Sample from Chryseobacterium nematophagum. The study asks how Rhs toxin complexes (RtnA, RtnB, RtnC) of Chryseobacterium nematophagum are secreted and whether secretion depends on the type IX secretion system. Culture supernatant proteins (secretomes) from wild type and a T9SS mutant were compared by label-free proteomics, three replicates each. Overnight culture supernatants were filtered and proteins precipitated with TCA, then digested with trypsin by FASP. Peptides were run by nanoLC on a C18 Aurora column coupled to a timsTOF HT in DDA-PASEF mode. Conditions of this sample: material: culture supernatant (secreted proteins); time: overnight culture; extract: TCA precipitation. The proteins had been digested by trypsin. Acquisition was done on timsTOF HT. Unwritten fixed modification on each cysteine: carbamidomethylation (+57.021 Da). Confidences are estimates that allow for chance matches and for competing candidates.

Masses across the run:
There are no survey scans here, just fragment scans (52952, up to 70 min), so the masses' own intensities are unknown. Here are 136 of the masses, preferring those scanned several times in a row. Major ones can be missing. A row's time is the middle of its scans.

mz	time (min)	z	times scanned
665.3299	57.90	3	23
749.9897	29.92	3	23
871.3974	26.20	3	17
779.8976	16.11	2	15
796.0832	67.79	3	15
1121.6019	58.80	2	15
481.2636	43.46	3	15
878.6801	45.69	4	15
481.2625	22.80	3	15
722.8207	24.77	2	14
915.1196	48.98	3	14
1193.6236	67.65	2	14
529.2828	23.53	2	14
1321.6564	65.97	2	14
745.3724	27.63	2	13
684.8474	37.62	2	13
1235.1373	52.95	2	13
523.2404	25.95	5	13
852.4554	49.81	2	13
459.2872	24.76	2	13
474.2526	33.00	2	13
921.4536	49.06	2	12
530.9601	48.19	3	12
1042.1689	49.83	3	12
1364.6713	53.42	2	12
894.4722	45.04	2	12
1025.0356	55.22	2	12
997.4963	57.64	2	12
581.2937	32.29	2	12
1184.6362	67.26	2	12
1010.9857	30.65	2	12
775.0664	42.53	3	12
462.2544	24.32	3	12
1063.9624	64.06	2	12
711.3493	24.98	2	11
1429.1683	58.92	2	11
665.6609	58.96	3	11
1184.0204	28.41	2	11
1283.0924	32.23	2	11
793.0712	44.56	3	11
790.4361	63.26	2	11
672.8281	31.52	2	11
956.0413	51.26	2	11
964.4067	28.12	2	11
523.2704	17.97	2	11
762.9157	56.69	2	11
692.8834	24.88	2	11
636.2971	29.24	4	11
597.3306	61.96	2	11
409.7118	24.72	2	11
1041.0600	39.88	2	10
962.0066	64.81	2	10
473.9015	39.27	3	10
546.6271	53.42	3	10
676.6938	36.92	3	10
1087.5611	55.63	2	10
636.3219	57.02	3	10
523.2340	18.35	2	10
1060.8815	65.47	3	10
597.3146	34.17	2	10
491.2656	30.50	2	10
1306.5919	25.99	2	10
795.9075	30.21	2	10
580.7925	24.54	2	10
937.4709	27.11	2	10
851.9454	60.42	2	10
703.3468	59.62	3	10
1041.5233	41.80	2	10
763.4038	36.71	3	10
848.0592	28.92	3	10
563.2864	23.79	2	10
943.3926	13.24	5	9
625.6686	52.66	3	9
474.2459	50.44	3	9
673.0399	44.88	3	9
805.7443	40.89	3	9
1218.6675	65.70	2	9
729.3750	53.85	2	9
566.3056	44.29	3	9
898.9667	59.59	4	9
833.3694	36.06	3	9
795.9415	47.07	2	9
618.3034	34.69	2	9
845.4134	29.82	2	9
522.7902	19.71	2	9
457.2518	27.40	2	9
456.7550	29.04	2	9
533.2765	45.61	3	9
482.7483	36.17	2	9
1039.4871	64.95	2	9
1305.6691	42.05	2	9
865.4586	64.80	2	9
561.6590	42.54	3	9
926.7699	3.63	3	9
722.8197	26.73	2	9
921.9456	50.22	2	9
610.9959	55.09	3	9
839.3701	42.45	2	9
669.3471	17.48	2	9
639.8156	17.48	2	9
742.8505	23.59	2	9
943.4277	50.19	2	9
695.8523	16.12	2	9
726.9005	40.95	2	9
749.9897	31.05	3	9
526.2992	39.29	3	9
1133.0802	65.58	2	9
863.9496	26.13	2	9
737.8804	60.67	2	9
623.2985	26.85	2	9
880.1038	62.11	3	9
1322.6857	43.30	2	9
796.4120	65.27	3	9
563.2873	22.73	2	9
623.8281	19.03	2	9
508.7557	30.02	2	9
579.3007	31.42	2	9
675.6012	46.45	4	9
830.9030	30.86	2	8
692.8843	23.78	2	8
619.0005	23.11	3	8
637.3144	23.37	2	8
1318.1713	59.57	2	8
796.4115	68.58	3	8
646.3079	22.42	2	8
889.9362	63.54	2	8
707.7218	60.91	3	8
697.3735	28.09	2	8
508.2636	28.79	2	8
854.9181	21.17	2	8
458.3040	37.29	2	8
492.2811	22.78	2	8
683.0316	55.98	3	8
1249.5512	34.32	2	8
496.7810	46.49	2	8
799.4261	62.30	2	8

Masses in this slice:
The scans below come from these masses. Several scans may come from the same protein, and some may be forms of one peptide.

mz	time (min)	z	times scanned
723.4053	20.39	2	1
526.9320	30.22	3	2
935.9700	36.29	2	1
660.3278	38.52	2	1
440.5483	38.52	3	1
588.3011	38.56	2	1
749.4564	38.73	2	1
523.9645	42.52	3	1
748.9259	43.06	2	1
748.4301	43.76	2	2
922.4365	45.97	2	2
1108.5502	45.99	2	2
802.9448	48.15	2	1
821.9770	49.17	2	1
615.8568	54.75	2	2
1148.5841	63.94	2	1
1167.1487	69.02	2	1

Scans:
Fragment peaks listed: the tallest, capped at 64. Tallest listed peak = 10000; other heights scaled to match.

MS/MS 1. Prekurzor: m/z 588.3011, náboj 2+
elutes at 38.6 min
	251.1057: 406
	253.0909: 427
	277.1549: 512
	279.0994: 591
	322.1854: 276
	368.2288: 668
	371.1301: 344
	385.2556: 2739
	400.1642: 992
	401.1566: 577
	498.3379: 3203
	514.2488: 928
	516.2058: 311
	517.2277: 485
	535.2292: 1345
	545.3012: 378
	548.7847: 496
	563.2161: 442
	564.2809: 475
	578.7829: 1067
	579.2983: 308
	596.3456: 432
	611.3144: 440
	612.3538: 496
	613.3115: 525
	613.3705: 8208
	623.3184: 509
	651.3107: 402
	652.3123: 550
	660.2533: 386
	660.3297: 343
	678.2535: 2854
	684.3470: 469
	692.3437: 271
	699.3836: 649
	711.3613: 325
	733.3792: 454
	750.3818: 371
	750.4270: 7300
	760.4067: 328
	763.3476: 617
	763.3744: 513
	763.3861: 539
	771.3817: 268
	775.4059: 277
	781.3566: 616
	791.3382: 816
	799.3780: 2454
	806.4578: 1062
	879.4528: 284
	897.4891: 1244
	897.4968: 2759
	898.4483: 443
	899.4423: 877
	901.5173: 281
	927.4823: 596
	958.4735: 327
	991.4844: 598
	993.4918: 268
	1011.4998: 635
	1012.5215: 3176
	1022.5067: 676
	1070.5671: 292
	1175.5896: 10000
Matched peaks: y(3)+ +PLR 385.2556, y(4)+ +I 498.3379, y(5)+ +D 613.3705, y(6)+ +H 750.4270, y(7)+ +F 897.4968, y(8)+ +D 1012.5215, b(2)+ +YD 279.0994, b(5)+ +FHD 678.2535, b(6)+ +I 791.3382, y(3)-NH3+ 368.2288, y(5)-NH3+ 596.3456, a(2)+ 251.1057, a(6)+ 763.3476, prec-H2O++ 579.2983, prec+ 1175.5896, int. DFH 400.1642
Call: YDFHDIPLR (99%)

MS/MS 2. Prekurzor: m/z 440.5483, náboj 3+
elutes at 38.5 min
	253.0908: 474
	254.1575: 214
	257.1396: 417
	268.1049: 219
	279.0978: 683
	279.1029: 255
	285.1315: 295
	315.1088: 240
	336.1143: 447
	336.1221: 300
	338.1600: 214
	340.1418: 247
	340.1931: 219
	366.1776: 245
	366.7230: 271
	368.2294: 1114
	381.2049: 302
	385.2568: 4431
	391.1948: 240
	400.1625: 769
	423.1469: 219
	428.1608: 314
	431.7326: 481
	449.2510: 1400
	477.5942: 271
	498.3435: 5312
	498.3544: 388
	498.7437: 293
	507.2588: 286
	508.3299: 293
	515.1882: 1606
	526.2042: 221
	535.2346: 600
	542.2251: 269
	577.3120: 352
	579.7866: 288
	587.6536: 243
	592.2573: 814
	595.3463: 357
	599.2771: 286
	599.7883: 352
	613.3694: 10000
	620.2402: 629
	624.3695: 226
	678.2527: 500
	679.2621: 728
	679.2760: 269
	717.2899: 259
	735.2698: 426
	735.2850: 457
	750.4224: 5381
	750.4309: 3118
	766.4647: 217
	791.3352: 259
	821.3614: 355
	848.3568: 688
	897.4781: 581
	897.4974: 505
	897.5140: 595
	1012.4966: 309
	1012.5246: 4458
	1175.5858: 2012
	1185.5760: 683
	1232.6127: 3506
Compared with scan 1, the neutral mass is about 144.04 Da heavier. Recurring here: scan 1's y(3)+, y(4)+, y(5)+, y(6)+, y(7)+ and y(8)+.
Matched peaks: y(3)+ +PLR 385.2568, y(4)+ +I 498.3435, y(5)+ +D 613.3694, y(6)+ +H 750.4224, y(7)+ +F 897.4974, y(7)++ 449.2510, y(8)+ +D 1012.5246, y(9)+ +Y 1175.5858, y(10)+ +G 1232.6127, b(4)+ 423.1469, y(3)-NH3+ 368.2294, y(9)-NH3++ 579.7866, int. YD 279.0978, int. GYD 336.1221, int. HDI 366.1776, int. DFH 400.1625, int. DFHD 515.1882
Call: SGYDFHDIPLR (90%)

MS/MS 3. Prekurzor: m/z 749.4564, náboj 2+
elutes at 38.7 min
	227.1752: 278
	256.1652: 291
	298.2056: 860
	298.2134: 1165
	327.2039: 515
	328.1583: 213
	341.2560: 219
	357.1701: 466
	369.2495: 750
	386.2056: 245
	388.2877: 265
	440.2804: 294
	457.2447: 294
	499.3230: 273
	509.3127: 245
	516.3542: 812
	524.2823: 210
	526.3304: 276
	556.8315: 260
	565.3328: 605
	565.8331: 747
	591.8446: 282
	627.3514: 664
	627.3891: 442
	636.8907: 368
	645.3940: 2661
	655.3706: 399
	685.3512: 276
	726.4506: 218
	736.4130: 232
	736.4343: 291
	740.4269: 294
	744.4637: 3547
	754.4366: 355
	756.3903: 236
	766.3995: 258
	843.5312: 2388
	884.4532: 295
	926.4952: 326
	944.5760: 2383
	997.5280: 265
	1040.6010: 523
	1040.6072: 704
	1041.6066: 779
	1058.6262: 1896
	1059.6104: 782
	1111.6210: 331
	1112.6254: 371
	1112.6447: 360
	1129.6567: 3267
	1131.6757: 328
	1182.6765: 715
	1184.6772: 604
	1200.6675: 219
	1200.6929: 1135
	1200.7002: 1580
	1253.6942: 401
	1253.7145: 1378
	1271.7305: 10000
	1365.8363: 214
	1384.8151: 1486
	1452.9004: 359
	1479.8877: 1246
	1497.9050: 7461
Matched peaks: y(3)+ +LKK 388.2877, y(4)+ +Q 516.3542, y(5)+ +E 645.3940, y(6)+ +V 744.4637, y(7)+ +V 843.5312, y(8)+ +T 944.5760, y(9)+ +N 1058.6262, y(10)+ +A 1129.6567, y(10)++ 565.3328, y(11)+ +A 1200.6929, y(12)+ +A 1271.7305, y(13)+ +I 1384.8151, b(2)+ +LI 227.1752, b(3)+ +A 298.2134, b(4)+ +A 369.2495, b(5)+ +A 440.2804, b(7)+ +NT 655.3706, b(8)+ +V 754.4366, y(4)-NH3+ 499.3230, y(5)-H2O+ 627.3891, y(6)-H2O+ 726.4506, y(9)-H2O+ 1040.6072, y(9)-NH3+ 1041.6066, y(10)-NH3+ 1112.6254, y(11)-H2O+ 1182.6765, y(11)-H2O++ 591.8446, y(12)-H2O+ 1253.7145, b(8)-H2O+ 736.4343, a(4)+ 341.2560, prec+ 1497.9050, int. IAA 256.1652, int. IAAA 327.2039, int. ANTV 386.2056, y(10)++ isotope 565.8331
Call: LIAAANTVVEQLKK (99%)

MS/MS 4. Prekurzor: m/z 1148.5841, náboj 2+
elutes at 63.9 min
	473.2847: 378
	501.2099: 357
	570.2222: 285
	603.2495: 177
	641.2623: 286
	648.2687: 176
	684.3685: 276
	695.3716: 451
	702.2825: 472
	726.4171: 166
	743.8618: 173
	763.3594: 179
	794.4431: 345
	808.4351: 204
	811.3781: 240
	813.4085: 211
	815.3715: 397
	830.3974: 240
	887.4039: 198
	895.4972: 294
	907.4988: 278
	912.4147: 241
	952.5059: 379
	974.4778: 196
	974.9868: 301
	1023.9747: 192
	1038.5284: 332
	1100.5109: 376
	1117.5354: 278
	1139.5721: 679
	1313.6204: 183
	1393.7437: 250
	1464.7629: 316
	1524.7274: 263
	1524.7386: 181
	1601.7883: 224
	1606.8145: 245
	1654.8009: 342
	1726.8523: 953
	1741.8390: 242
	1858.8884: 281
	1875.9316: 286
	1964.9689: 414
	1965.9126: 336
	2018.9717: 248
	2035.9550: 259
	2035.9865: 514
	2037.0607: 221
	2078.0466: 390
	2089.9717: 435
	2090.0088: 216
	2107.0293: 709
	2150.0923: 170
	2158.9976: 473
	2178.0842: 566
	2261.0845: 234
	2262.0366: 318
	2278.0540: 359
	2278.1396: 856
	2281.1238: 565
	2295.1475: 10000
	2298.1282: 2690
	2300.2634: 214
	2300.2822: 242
Matched peaks: y(6)+ 695.3716, y(7)+ +V 794.4431, y(8)+ +T 895.4972, y(9)+ +G 952.5059, y(13)+ 1393.7437, y(14)+ +A 1464.7629, b(5)+ 501.2099, b(6)+ +F 648.2687, b(16)+ 1601.7883, b(21)+ 2150.0923, y(20)-NH3+ 2078.0466, b(7)-NH3+ 702.2825, b(8)-NH3+ 815.3715, prec-H2O++ 1139.5721
Call: NSGNQFAIANDIVGTVSLFNSK (90%)

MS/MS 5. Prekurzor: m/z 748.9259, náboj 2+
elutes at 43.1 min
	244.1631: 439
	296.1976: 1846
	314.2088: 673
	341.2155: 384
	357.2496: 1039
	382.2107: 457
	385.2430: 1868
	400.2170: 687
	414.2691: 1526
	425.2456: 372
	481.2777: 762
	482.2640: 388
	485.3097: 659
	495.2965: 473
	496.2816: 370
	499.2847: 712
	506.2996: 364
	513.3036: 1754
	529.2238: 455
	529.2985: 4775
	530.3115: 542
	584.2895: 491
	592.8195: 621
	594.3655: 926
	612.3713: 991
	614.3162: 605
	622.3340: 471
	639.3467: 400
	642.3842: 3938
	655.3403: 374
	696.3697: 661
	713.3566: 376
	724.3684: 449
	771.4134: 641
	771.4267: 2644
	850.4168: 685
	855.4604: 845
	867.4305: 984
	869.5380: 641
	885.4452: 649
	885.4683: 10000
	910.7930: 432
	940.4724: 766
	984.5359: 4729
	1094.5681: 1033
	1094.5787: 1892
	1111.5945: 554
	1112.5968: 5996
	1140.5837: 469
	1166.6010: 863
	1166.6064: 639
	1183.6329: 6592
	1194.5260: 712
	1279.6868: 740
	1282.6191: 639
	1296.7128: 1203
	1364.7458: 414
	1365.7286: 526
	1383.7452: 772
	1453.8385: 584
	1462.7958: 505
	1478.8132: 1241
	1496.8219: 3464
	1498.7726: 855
Matched peaks: y(2)+ +PK 244.1631, y(3)+ +L 357.2496, y(4)+ +G 414.2691, y(5)+ +N[Deamidated] 529.2985, y(6)+ +I 642.3842, y(7)+ +E 771.4267, y(8)+ +N 885.4683, y(9)+ +V 984.5359, y(10)+ +Q 1112.5968, y(11)+ +A 1183.6329, y(12)+ +I 1296.7128, y(13)+ +S 1383.7452, b(3)+ +LSI 314.2088, b(4)+ +A 385.2430, b(5)+ +Q 513.3036, b(6)+ +V 612.3713, b(8)+ +NE 855.4604, b(11)+ +IN[Deamidated]G 1140.5837, y(10)-H2O+ 1094.5787, y(11)-NH3+ 1166.6064, y(12)-NH3+ 1279.6868, y(13)-H2O+ 1365.7286, b(3)-H2O+ 296.1976, b(5)-H2O+ 495.2965, b(5)-NH3+ 496.2816, b(6)-H2O+ 594.3655, a(5)+ 485.3097, int. SIAQ 400.2170
Call: LSIAQVNEIN[Deamidated]GLPK (99%)

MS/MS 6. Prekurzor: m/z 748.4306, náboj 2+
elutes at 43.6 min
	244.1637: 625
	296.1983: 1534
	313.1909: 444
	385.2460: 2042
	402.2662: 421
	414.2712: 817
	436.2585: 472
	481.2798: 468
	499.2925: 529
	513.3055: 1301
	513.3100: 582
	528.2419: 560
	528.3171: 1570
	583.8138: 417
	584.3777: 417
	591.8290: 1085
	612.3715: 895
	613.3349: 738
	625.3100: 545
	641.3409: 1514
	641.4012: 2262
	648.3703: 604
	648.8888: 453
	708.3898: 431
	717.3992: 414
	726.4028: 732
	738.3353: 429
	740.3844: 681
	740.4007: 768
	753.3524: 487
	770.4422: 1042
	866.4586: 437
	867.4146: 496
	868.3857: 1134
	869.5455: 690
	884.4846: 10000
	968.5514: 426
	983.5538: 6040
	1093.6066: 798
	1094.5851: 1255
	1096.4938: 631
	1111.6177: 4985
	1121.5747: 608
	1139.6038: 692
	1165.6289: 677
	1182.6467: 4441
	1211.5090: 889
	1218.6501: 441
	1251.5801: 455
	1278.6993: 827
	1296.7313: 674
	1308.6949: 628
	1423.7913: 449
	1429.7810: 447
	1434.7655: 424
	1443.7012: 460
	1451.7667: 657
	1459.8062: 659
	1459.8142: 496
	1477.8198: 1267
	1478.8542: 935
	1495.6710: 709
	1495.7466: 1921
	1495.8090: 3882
Relative to scan 5, this peptide measures about 0.99 Da lighter. Shared peaks include that scan's b(4)+, b(5)+, b(6)+, y(2)+ and y(4)+. Shifted by that mass: that scan's b(11)+ to 1139.6038, y(5)+ to 528.3171, y(6)+ to 641.4012, y(7)+ to 770.4422, y(8)+ to 884.4846.
Matched peaks: y(2)+ +PK 244.1637, y(4)+ +GL 414.2712, y(5)+ +N 528.3171, y(6)+ +I 641.4012, y(7)+ +E 770.4422, y(8)+ +N 884.4846, y(9)+ +V 983.5538, y(10)+ +Q 1111.6177, y(11)+ +A 1182.6467, y(11)++ 591.8290, y(12)++ +I 648.3703, b(4)+ 385.2460, b(5)+ +Q 513.3055, b(6)+ +V 612.3715, b(9)+ +NEI 968.5514, b(11)+ +NG 1139.6038, y(10)-H2O+ 1093.6066, y(10)-NH3+ 1094.5851, y(11)-NH3+ 1165.6289, y(12)-NH3+ 1278.6993, b(3)-H2O+ 296.1983, a(6)+ 584.3777
Call: LSIAQVNEINGLPK (99%)

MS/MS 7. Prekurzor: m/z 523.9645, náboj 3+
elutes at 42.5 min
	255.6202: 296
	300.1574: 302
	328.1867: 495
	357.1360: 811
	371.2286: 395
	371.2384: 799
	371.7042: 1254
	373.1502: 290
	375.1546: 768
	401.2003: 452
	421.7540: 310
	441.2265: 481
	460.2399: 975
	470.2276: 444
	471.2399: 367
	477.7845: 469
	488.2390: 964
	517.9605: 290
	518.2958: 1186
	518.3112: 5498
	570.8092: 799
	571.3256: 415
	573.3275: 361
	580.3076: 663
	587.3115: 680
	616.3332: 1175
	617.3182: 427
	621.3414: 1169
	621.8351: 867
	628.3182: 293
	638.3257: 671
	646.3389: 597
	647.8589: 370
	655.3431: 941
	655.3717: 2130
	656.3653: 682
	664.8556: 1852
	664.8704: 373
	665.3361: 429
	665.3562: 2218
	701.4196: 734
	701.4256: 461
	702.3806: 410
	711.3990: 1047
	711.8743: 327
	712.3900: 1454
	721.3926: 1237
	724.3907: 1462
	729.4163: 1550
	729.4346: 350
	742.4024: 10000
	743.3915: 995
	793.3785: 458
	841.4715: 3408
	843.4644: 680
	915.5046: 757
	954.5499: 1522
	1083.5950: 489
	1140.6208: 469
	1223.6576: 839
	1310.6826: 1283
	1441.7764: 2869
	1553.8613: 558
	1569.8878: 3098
Matched peaks: none
Call: no confident match

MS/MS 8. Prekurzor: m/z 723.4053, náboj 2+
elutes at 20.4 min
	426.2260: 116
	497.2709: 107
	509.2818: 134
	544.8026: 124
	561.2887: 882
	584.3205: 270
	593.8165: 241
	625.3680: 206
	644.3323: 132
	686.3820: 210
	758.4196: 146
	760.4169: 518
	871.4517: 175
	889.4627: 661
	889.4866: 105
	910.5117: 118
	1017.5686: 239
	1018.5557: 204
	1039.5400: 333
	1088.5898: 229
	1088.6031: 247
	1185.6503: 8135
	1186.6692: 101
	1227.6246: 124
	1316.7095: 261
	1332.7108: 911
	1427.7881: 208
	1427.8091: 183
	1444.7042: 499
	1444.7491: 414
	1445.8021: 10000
Matched peaks: y(12)+ 1332.7108, b(11)+ 1185.6503, y(11)-H2O++ 584.3205, prec+ 1445.8021
Call: LFGQVLDGLLENK (60%)

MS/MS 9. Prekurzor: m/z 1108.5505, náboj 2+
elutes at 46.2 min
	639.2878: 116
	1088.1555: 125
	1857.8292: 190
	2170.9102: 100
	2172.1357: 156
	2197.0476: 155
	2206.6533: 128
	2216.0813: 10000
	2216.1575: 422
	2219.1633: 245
Matched peaks: b(5)+ 639.2878, b(16)+ 1857.8292, prec+ 2216.0813
Call: VYFNDGEMSKEELSDIIVK (60%)

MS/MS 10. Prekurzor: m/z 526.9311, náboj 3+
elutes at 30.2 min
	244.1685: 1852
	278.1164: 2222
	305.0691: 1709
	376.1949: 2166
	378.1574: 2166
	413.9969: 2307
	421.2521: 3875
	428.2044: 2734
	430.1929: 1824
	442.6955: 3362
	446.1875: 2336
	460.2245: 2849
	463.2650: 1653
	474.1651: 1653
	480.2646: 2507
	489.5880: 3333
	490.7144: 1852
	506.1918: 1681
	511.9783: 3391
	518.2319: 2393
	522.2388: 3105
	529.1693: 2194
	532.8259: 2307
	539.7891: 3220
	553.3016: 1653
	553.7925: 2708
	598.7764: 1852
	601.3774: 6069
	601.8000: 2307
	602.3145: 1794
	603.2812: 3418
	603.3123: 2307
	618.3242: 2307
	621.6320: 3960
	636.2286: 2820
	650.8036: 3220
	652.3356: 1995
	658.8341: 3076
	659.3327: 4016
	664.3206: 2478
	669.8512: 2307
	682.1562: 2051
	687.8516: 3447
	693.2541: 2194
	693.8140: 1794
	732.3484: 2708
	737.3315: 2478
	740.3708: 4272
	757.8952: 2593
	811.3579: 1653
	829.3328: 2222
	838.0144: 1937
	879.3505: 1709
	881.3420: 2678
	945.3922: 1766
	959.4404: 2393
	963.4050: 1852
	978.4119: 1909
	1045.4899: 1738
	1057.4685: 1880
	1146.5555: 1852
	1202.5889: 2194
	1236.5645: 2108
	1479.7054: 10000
Matched peaks: y(2)+ +PK 244.1685, y(5)+ +IMI 601.3774, y(8)++ +DKD 480.2646, y(10)+ +NE 1202.5889, y(10)++ 601.8000, y(11)++ +N 658.8341, y(12)+ +Y 1479.7054, y(12)++ 740.3708, b(8)+ 978.4119, y(11)++ isotope 659.3327
Call: VYNNEDKDIMIPK (98%)

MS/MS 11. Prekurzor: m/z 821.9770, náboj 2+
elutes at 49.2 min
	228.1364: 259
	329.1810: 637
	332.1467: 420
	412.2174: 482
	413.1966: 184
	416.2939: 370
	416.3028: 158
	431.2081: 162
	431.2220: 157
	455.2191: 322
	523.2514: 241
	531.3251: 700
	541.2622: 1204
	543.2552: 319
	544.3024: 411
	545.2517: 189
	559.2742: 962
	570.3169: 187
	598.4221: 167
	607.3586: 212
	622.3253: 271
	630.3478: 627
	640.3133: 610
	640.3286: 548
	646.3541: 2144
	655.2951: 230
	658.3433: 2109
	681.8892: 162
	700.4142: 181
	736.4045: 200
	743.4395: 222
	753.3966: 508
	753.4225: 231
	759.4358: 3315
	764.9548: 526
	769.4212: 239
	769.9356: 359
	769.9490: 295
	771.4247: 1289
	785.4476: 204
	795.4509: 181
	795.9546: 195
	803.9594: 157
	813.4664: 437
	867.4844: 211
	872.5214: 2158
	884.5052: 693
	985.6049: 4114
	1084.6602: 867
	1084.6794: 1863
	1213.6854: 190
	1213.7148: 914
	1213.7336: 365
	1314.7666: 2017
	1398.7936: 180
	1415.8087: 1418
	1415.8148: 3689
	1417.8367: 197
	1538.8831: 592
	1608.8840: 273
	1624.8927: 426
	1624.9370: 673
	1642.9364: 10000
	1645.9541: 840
Matched peaks: y(3)+ +IKR 416.2939, y(4)+ +D 531.3251, y(5)+ +D 646.3541, y(6)+ +L 759.4358, y(7)+ +L 872.5214, y(8)+ +L 985.6049, y(9)+ +V 1084.6794, y(10)+ +E 1213.7148, y(10)++ 607.3586, y(11)+ +T 1314.7666, y(12)+ +T 1415.8087, y(13)++ +I 764.9548, b(2)+ +NI 228.1364, b(3)+ +T 329.1810, b(5)+ +TE 559.2742, b(6)+ +V 658.3433, b(7)+ +L 771.4247, b(8)+ +L 884.5052, y(12)-NH3+ 1398.7936, b(4)-H2O+ 412.2174, b(4)-NH3+ 413.1966, b(5)-H2O+ 541.2622, b(6)-H2O+ 640.3286, b(7)-H2O+ 753.4225, b(8)-NH3+ 867.4844, a(6)+ 630.3478, prec-NH3++ 813.4664, prec+ 1642.9364, int. TTE 332.1467
Call: NITTEVLLLDDIKR (99%)

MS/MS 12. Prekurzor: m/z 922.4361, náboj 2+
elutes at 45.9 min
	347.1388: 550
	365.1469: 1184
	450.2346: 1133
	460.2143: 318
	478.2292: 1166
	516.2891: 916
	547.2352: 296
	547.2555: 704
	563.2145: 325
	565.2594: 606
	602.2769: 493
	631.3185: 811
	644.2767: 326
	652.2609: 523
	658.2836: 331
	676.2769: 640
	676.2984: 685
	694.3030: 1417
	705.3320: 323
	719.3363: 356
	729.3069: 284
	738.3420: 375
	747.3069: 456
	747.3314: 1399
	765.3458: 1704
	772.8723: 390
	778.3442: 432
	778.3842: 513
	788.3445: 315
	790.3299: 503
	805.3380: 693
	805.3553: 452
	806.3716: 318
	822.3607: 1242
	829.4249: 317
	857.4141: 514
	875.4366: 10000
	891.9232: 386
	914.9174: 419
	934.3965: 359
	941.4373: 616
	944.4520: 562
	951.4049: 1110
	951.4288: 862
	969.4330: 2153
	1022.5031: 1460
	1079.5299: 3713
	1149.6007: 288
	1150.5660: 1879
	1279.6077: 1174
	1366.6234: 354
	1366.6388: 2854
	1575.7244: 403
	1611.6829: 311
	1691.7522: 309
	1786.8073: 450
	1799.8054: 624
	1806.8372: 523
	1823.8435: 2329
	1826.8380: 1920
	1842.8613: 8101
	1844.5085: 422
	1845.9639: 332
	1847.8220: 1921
Matched peaks: y(4)+ 516.2891, y(5)+ +D 631.3185, y(6)+ +F 778.3842, y(7)+ +P 875.4366, y(8)+ +F 1022.5031, y(9)+ +G 1079.5299, y(10)+ +A 1150.5660, y(11)+ +E 1279.6077, y(12)+ +S 1366.6388, b(3)+ +YSN 365.1469, b(4)+ +I 478.2292, b(5)+ +S 565.2594, b(6)+ +E 694.3030, b(7)+ +A 765.3458, b(8)+ +G 822.3607, b(9)+ +F 969.4330, b(3)-H2O+ 347.1388, b(4)-H2O+ 460.2143, b(5)-H2O+ 547.2555, b(6)-H2O+ 676.2984, b(7)-H2O+ 747.3314, b(8)-NH3+ 805.3380, b(9)-H2O+ 951.4288, a(4)+ 450.2346, a(9)+ 941.4373
Call: YSNISEAGFPFDNNIR (99%)

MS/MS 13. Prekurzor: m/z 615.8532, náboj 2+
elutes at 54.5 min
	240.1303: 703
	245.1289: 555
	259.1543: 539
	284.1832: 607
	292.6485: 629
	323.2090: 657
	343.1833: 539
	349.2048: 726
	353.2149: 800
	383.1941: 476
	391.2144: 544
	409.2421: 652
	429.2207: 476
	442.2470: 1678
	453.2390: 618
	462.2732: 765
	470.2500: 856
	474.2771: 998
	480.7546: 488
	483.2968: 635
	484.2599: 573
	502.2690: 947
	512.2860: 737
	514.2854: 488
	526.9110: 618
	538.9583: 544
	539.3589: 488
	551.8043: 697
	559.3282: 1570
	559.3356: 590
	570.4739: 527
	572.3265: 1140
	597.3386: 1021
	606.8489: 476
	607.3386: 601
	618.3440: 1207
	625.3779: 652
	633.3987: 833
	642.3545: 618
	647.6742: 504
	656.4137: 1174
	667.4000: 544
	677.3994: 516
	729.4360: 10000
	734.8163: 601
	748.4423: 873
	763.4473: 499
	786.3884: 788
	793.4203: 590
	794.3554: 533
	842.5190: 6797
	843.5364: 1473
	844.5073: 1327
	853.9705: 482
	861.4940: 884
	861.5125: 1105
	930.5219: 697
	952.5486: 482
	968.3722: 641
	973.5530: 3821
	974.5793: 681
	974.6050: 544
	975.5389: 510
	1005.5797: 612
Matched peaks: y(4)+ 462.2732, y(5)+ +P 559.3282, y(7)+ +LG 729.4360, y(8)+ +L 842.5190, y(9)+ +M 973.5530, b(5)+ 502.2690, b(3)-H2O+ 240.1303, b(5)-H2O+ 484.2599, b(6)-H2O+ 597.3386, a(5)+ 474.2771, prec-H2O++ 606.8489, prec-NH3++ 607.3386
Call: GSIMLLGPMLAK (90%)

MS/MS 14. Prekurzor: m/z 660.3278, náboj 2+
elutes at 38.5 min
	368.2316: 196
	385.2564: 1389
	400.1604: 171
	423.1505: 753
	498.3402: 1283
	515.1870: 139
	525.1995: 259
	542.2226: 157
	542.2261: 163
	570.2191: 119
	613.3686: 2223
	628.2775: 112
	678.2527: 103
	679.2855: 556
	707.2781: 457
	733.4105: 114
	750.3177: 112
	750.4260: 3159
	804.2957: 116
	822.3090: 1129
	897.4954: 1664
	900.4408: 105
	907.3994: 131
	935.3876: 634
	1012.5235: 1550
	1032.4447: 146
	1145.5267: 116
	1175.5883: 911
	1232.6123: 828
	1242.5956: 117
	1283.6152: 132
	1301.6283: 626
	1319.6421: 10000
The same neutral mass as scan 2, in a different charge state and at about the same time. Recurring here: scan 2's y(3)+, y(4)+, y(5)+, y(6)+, y(7)+, y(8)+, y(9)+ and y(10)+.
Matched peaks: y(3)+ +PLR 385.2564, y(4)+ +I 498.3402, y(5)+ +D 613.3686, y(6)+ +H 750.4260, y(7)+ +F 897.4954, y(8)+ +D 1012.5235, y(9)+ +Y 1175.5883, y(10)+ +G 1232.6123, b(4)+ 423.1505, b(5)+ +F 570.2191, b(6)+ +H 707.2781, b(7)+ +D 822.3090, b(8)+ +I 935.3876, b(9)+ +P 1032.4447, b(10)+ +L 1145.5267, y(3)-NH3+ 368.2316, b(7)-H2O+ 804.2957, a(5)+ 542.2261, a(6)+ 679.2855, a(8)+ 907.3994, prec+ 1319.6421, int. DFH 400.1604, int. DFHD 515.1870
Call: SGYDFHDIPLR (99%)

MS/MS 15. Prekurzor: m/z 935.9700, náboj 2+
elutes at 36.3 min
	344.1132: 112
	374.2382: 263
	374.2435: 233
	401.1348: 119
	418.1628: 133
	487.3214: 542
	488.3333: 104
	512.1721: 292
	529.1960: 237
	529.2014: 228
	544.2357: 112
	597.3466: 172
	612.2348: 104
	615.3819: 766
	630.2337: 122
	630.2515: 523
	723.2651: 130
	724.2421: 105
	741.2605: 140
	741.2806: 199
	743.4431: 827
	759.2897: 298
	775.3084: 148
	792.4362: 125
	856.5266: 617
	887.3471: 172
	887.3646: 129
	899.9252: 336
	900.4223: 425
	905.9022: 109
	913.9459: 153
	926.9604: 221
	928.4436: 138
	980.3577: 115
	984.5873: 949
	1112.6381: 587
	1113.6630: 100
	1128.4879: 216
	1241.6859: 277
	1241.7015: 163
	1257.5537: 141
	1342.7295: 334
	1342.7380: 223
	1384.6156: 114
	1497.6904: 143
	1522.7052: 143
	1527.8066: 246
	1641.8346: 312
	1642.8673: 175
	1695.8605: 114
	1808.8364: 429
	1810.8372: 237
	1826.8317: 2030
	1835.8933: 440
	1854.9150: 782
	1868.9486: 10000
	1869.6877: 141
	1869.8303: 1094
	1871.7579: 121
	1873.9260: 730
Matched peaks: y(3)+ +NIK 374.2382, y(4)+ +L 487.3214, y(5)+ +Q 615.3819, y(6)+ +Q 743.4431, y(7)+ +L 856.5266, y(9)+ +GA 984.5873, y(10)+ +Q 1112.6381, y(11)+ +E 1241.6859, y(12)+ +T 1342.7295, y(14)+ +GQ 1527.8066, y(15)+ +N 1641.8346, b(4)+ 401.1348, b(5)+ +Q 529.2014, b(6)+ +T 630.2515, b(7)+ +E 759.2897, b(8)+ +Q 887.3471, b(11)+ +GAL 1128.4879, b(13)+ +QQ 1384.6156, b(14)+ +L 1497.6904, b(5)-NH3+ 512.1721, b(6)-H2O+ 612.2348, b(7)-H2O+ 741.2806, prec-H2O++ 926.9604
Call: NDNGQTEQGALQQLNIK (99%)

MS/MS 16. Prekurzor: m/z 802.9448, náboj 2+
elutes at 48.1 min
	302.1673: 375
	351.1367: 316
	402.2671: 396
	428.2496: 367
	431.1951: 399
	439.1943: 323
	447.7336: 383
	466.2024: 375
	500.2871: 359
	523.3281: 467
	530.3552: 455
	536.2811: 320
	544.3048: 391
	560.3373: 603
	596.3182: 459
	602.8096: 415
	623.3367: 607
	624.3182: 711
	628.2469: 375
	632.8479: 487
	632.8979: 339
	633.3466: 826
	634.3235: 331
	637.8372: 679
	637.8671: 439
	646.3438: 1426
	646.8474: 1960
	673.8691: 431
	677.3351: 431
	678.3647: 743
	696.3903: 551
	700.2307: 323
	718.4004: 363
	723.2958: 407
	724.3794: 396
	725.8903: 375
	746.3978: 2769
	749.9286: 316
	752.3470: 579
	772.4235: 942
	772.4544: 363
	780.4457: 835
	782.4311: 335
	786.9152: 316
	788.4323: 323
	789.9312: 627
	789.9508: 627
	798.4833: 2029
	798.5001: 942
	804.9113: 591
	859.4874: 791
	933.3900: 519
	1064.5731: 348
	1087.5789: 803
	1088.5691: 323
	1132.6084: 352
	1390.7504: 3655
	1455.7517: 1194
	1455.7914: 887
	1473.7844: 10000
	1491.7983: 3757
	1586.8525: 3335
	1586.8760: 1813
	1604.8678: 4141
Matched peaks: y(4)+ 402.2671, y(6)+ +SA 560.3373, y(9)+ +ADL 859.4874, y(11)+ +NN 1087.5789, y(15)+ 1491.7983, b(7)+ 746.3978, y(15)-H2O+ 1473.7844, b(5)-H2O+ 500.2871, prec+ 1604.8678
Call: LFGSINNADLSAALAK (90%)

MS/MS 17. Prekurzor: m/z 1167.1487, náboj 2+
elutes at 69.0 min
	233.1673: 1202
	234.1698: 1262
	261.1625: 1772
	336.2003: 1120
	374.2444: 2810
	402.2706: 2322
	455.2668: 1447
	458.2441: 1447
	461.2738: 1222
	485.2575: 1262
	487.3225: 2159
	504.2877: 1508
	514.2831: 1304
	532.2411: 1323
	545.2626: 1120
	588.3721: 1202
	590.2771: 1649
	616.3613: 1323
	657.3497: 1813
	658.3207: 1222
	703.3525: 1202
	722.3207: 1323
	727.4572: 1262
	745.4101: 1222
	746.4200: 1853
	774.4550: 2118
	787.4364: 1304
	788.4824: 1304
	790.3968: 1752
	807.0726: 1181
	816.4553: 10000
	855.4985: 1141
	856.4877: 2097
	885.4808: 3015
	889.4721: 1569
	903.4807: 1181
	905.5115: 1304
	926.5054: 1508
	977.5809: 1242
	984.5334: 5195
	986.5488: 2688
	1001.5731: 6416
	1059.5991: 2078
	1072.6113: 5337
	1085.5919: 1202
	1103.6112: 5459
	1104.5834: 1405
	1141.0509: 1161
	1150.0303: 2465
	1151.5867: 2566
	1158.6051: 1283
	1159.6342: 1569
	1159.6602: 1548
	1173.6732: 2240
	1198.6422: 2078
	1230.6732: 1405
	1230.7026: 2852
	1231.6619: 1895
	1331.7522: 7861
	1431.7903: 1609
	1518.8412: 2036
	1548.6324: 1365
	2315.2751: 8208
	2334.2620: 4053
Matched peaks: y(4)+ 402.2706, y(8)+ 774.4550, y(10)+ +NI 1001.5731, y(11)+ +A 1072.6113, y(12)+ +T 1173.6732, y(13)+ +G 1230.6732, y(14)+ +T 1331.7522, b(2)+ +FI 261.1625, b(3)+ +L 374.2444, b(4)+ +L 487.3225, b(5)+ +E 616.3613, b(6)+ +E 745.4101, b(7)+ +A 816.4553, b(8)+ +S 903.4807, b(10)+ +VT 1103.6112, b(8)-H2O+ 885.4808, b(9)-H2O+ 984.5334, b(10)-H2O+ 1085.5919, a(2)+ 233.1673, a(5)+ 588.3721, int. NIVM 458.2441, int. LLEE 485.2575
Call: FILLEEASVTGTANIVMAAALAK (99%)

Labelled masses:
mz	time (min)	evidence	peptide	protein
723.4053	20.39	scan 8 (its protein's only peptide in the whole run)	LFGQVLDGLLENK (uncertain)	Amino acid adenylation domain-containing protein (A0A3M7TFW1), if the peptide is right (rests on one peptide)
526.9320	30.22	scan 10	VYNNEDKDIMIPK	Right-handed parallel beta-helix repeat-containing protein (A0A3M7L648)
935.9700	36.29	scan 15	NDNGQTEQGALQQLNIK	Right-handed parallel beta-helix repeat-containing protein (A0A3M7L648)
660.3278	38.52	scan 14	SGYDFHDIPLR	Right-handed parallel beta-helix repeat-containing protein (A0A3M7L648)
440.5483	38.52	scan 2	SGYDFHDIPLR	Right-handed parallel beta-helix repeat-containing protein (A0A3M7L648)
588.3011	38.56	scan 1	YDFHDIPLR	Right-handed parallel beta-helix repeat-containing protein (A0A3M7L648)
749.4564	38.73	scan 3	LIAAANTVVEQLKK	rplI
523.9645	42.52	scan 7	not assigned	-
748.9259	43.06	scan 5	LSIAQVNEIN[Deamidated]GLPK	Molybdopterin-binding protein (A0A3M7LCN3)
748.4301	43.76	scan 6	LSIAQVNEINGLPK	Molybdopterin-binding protein (A0A3M7LCN3)
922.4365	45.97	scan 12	YSNISEAGFPFDNNIR	Right-handed parallel beta-helix repeat-containing protein (A0A3M7L648)
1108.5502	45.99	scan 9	VYFNDGEMSKEELSDIIVK (uncertain)	TlpA family protein disulfide reductase (A0A3M7LFJ3), if the peptide is right
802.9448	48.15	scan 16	LFGSINNADLSAALAK	rplI
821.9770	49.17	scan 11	NITTEVLLLDDIKR	TlpA family protein disulfide reductase (A0A3M7LFJ3)
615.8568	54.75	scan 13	GSIMLLGPMLAK	murA
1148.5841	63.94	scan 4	NSGNQFAIANDIVGTVSLFNSK	Molybdopterin-binding protein (A0A3M7LCN3)
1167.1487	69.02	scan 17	FILLEEASVTGTANIVMAAALAK	murA

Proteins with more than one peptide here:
- Scans 1, 2, 10, 12, 14 and 15: 5 peptides of Right-handed parallel beta-helix repeat-containing protein (D1632_18045, A0A3M7L648). These scans cover residues 59-71, 90-100, 344-360 and 393-408 of its 469 residues.
- Scans 3 and 16: 2 peptides of Large ribosomal subunit protein bL9 (rplI, A0A3M7TH05). These scans cover residues 61-74 and 89-104 of its 167 residues.
- Scans 4, 5 and 6: 2 peptides of Molybdopterin-binding protein (D1632_09080, A0A3M7LCN3). These scans cover residues 21-42 and 88-101 of its 145 residues.
- Scans 13 and 17: 2 peptides of UDP-N-acetylglucosamine 1-carboxyvinyltransferase (murA, A0A3M7TIF0). These scans cover residues 99-110 and 163-185 of its 435 residues.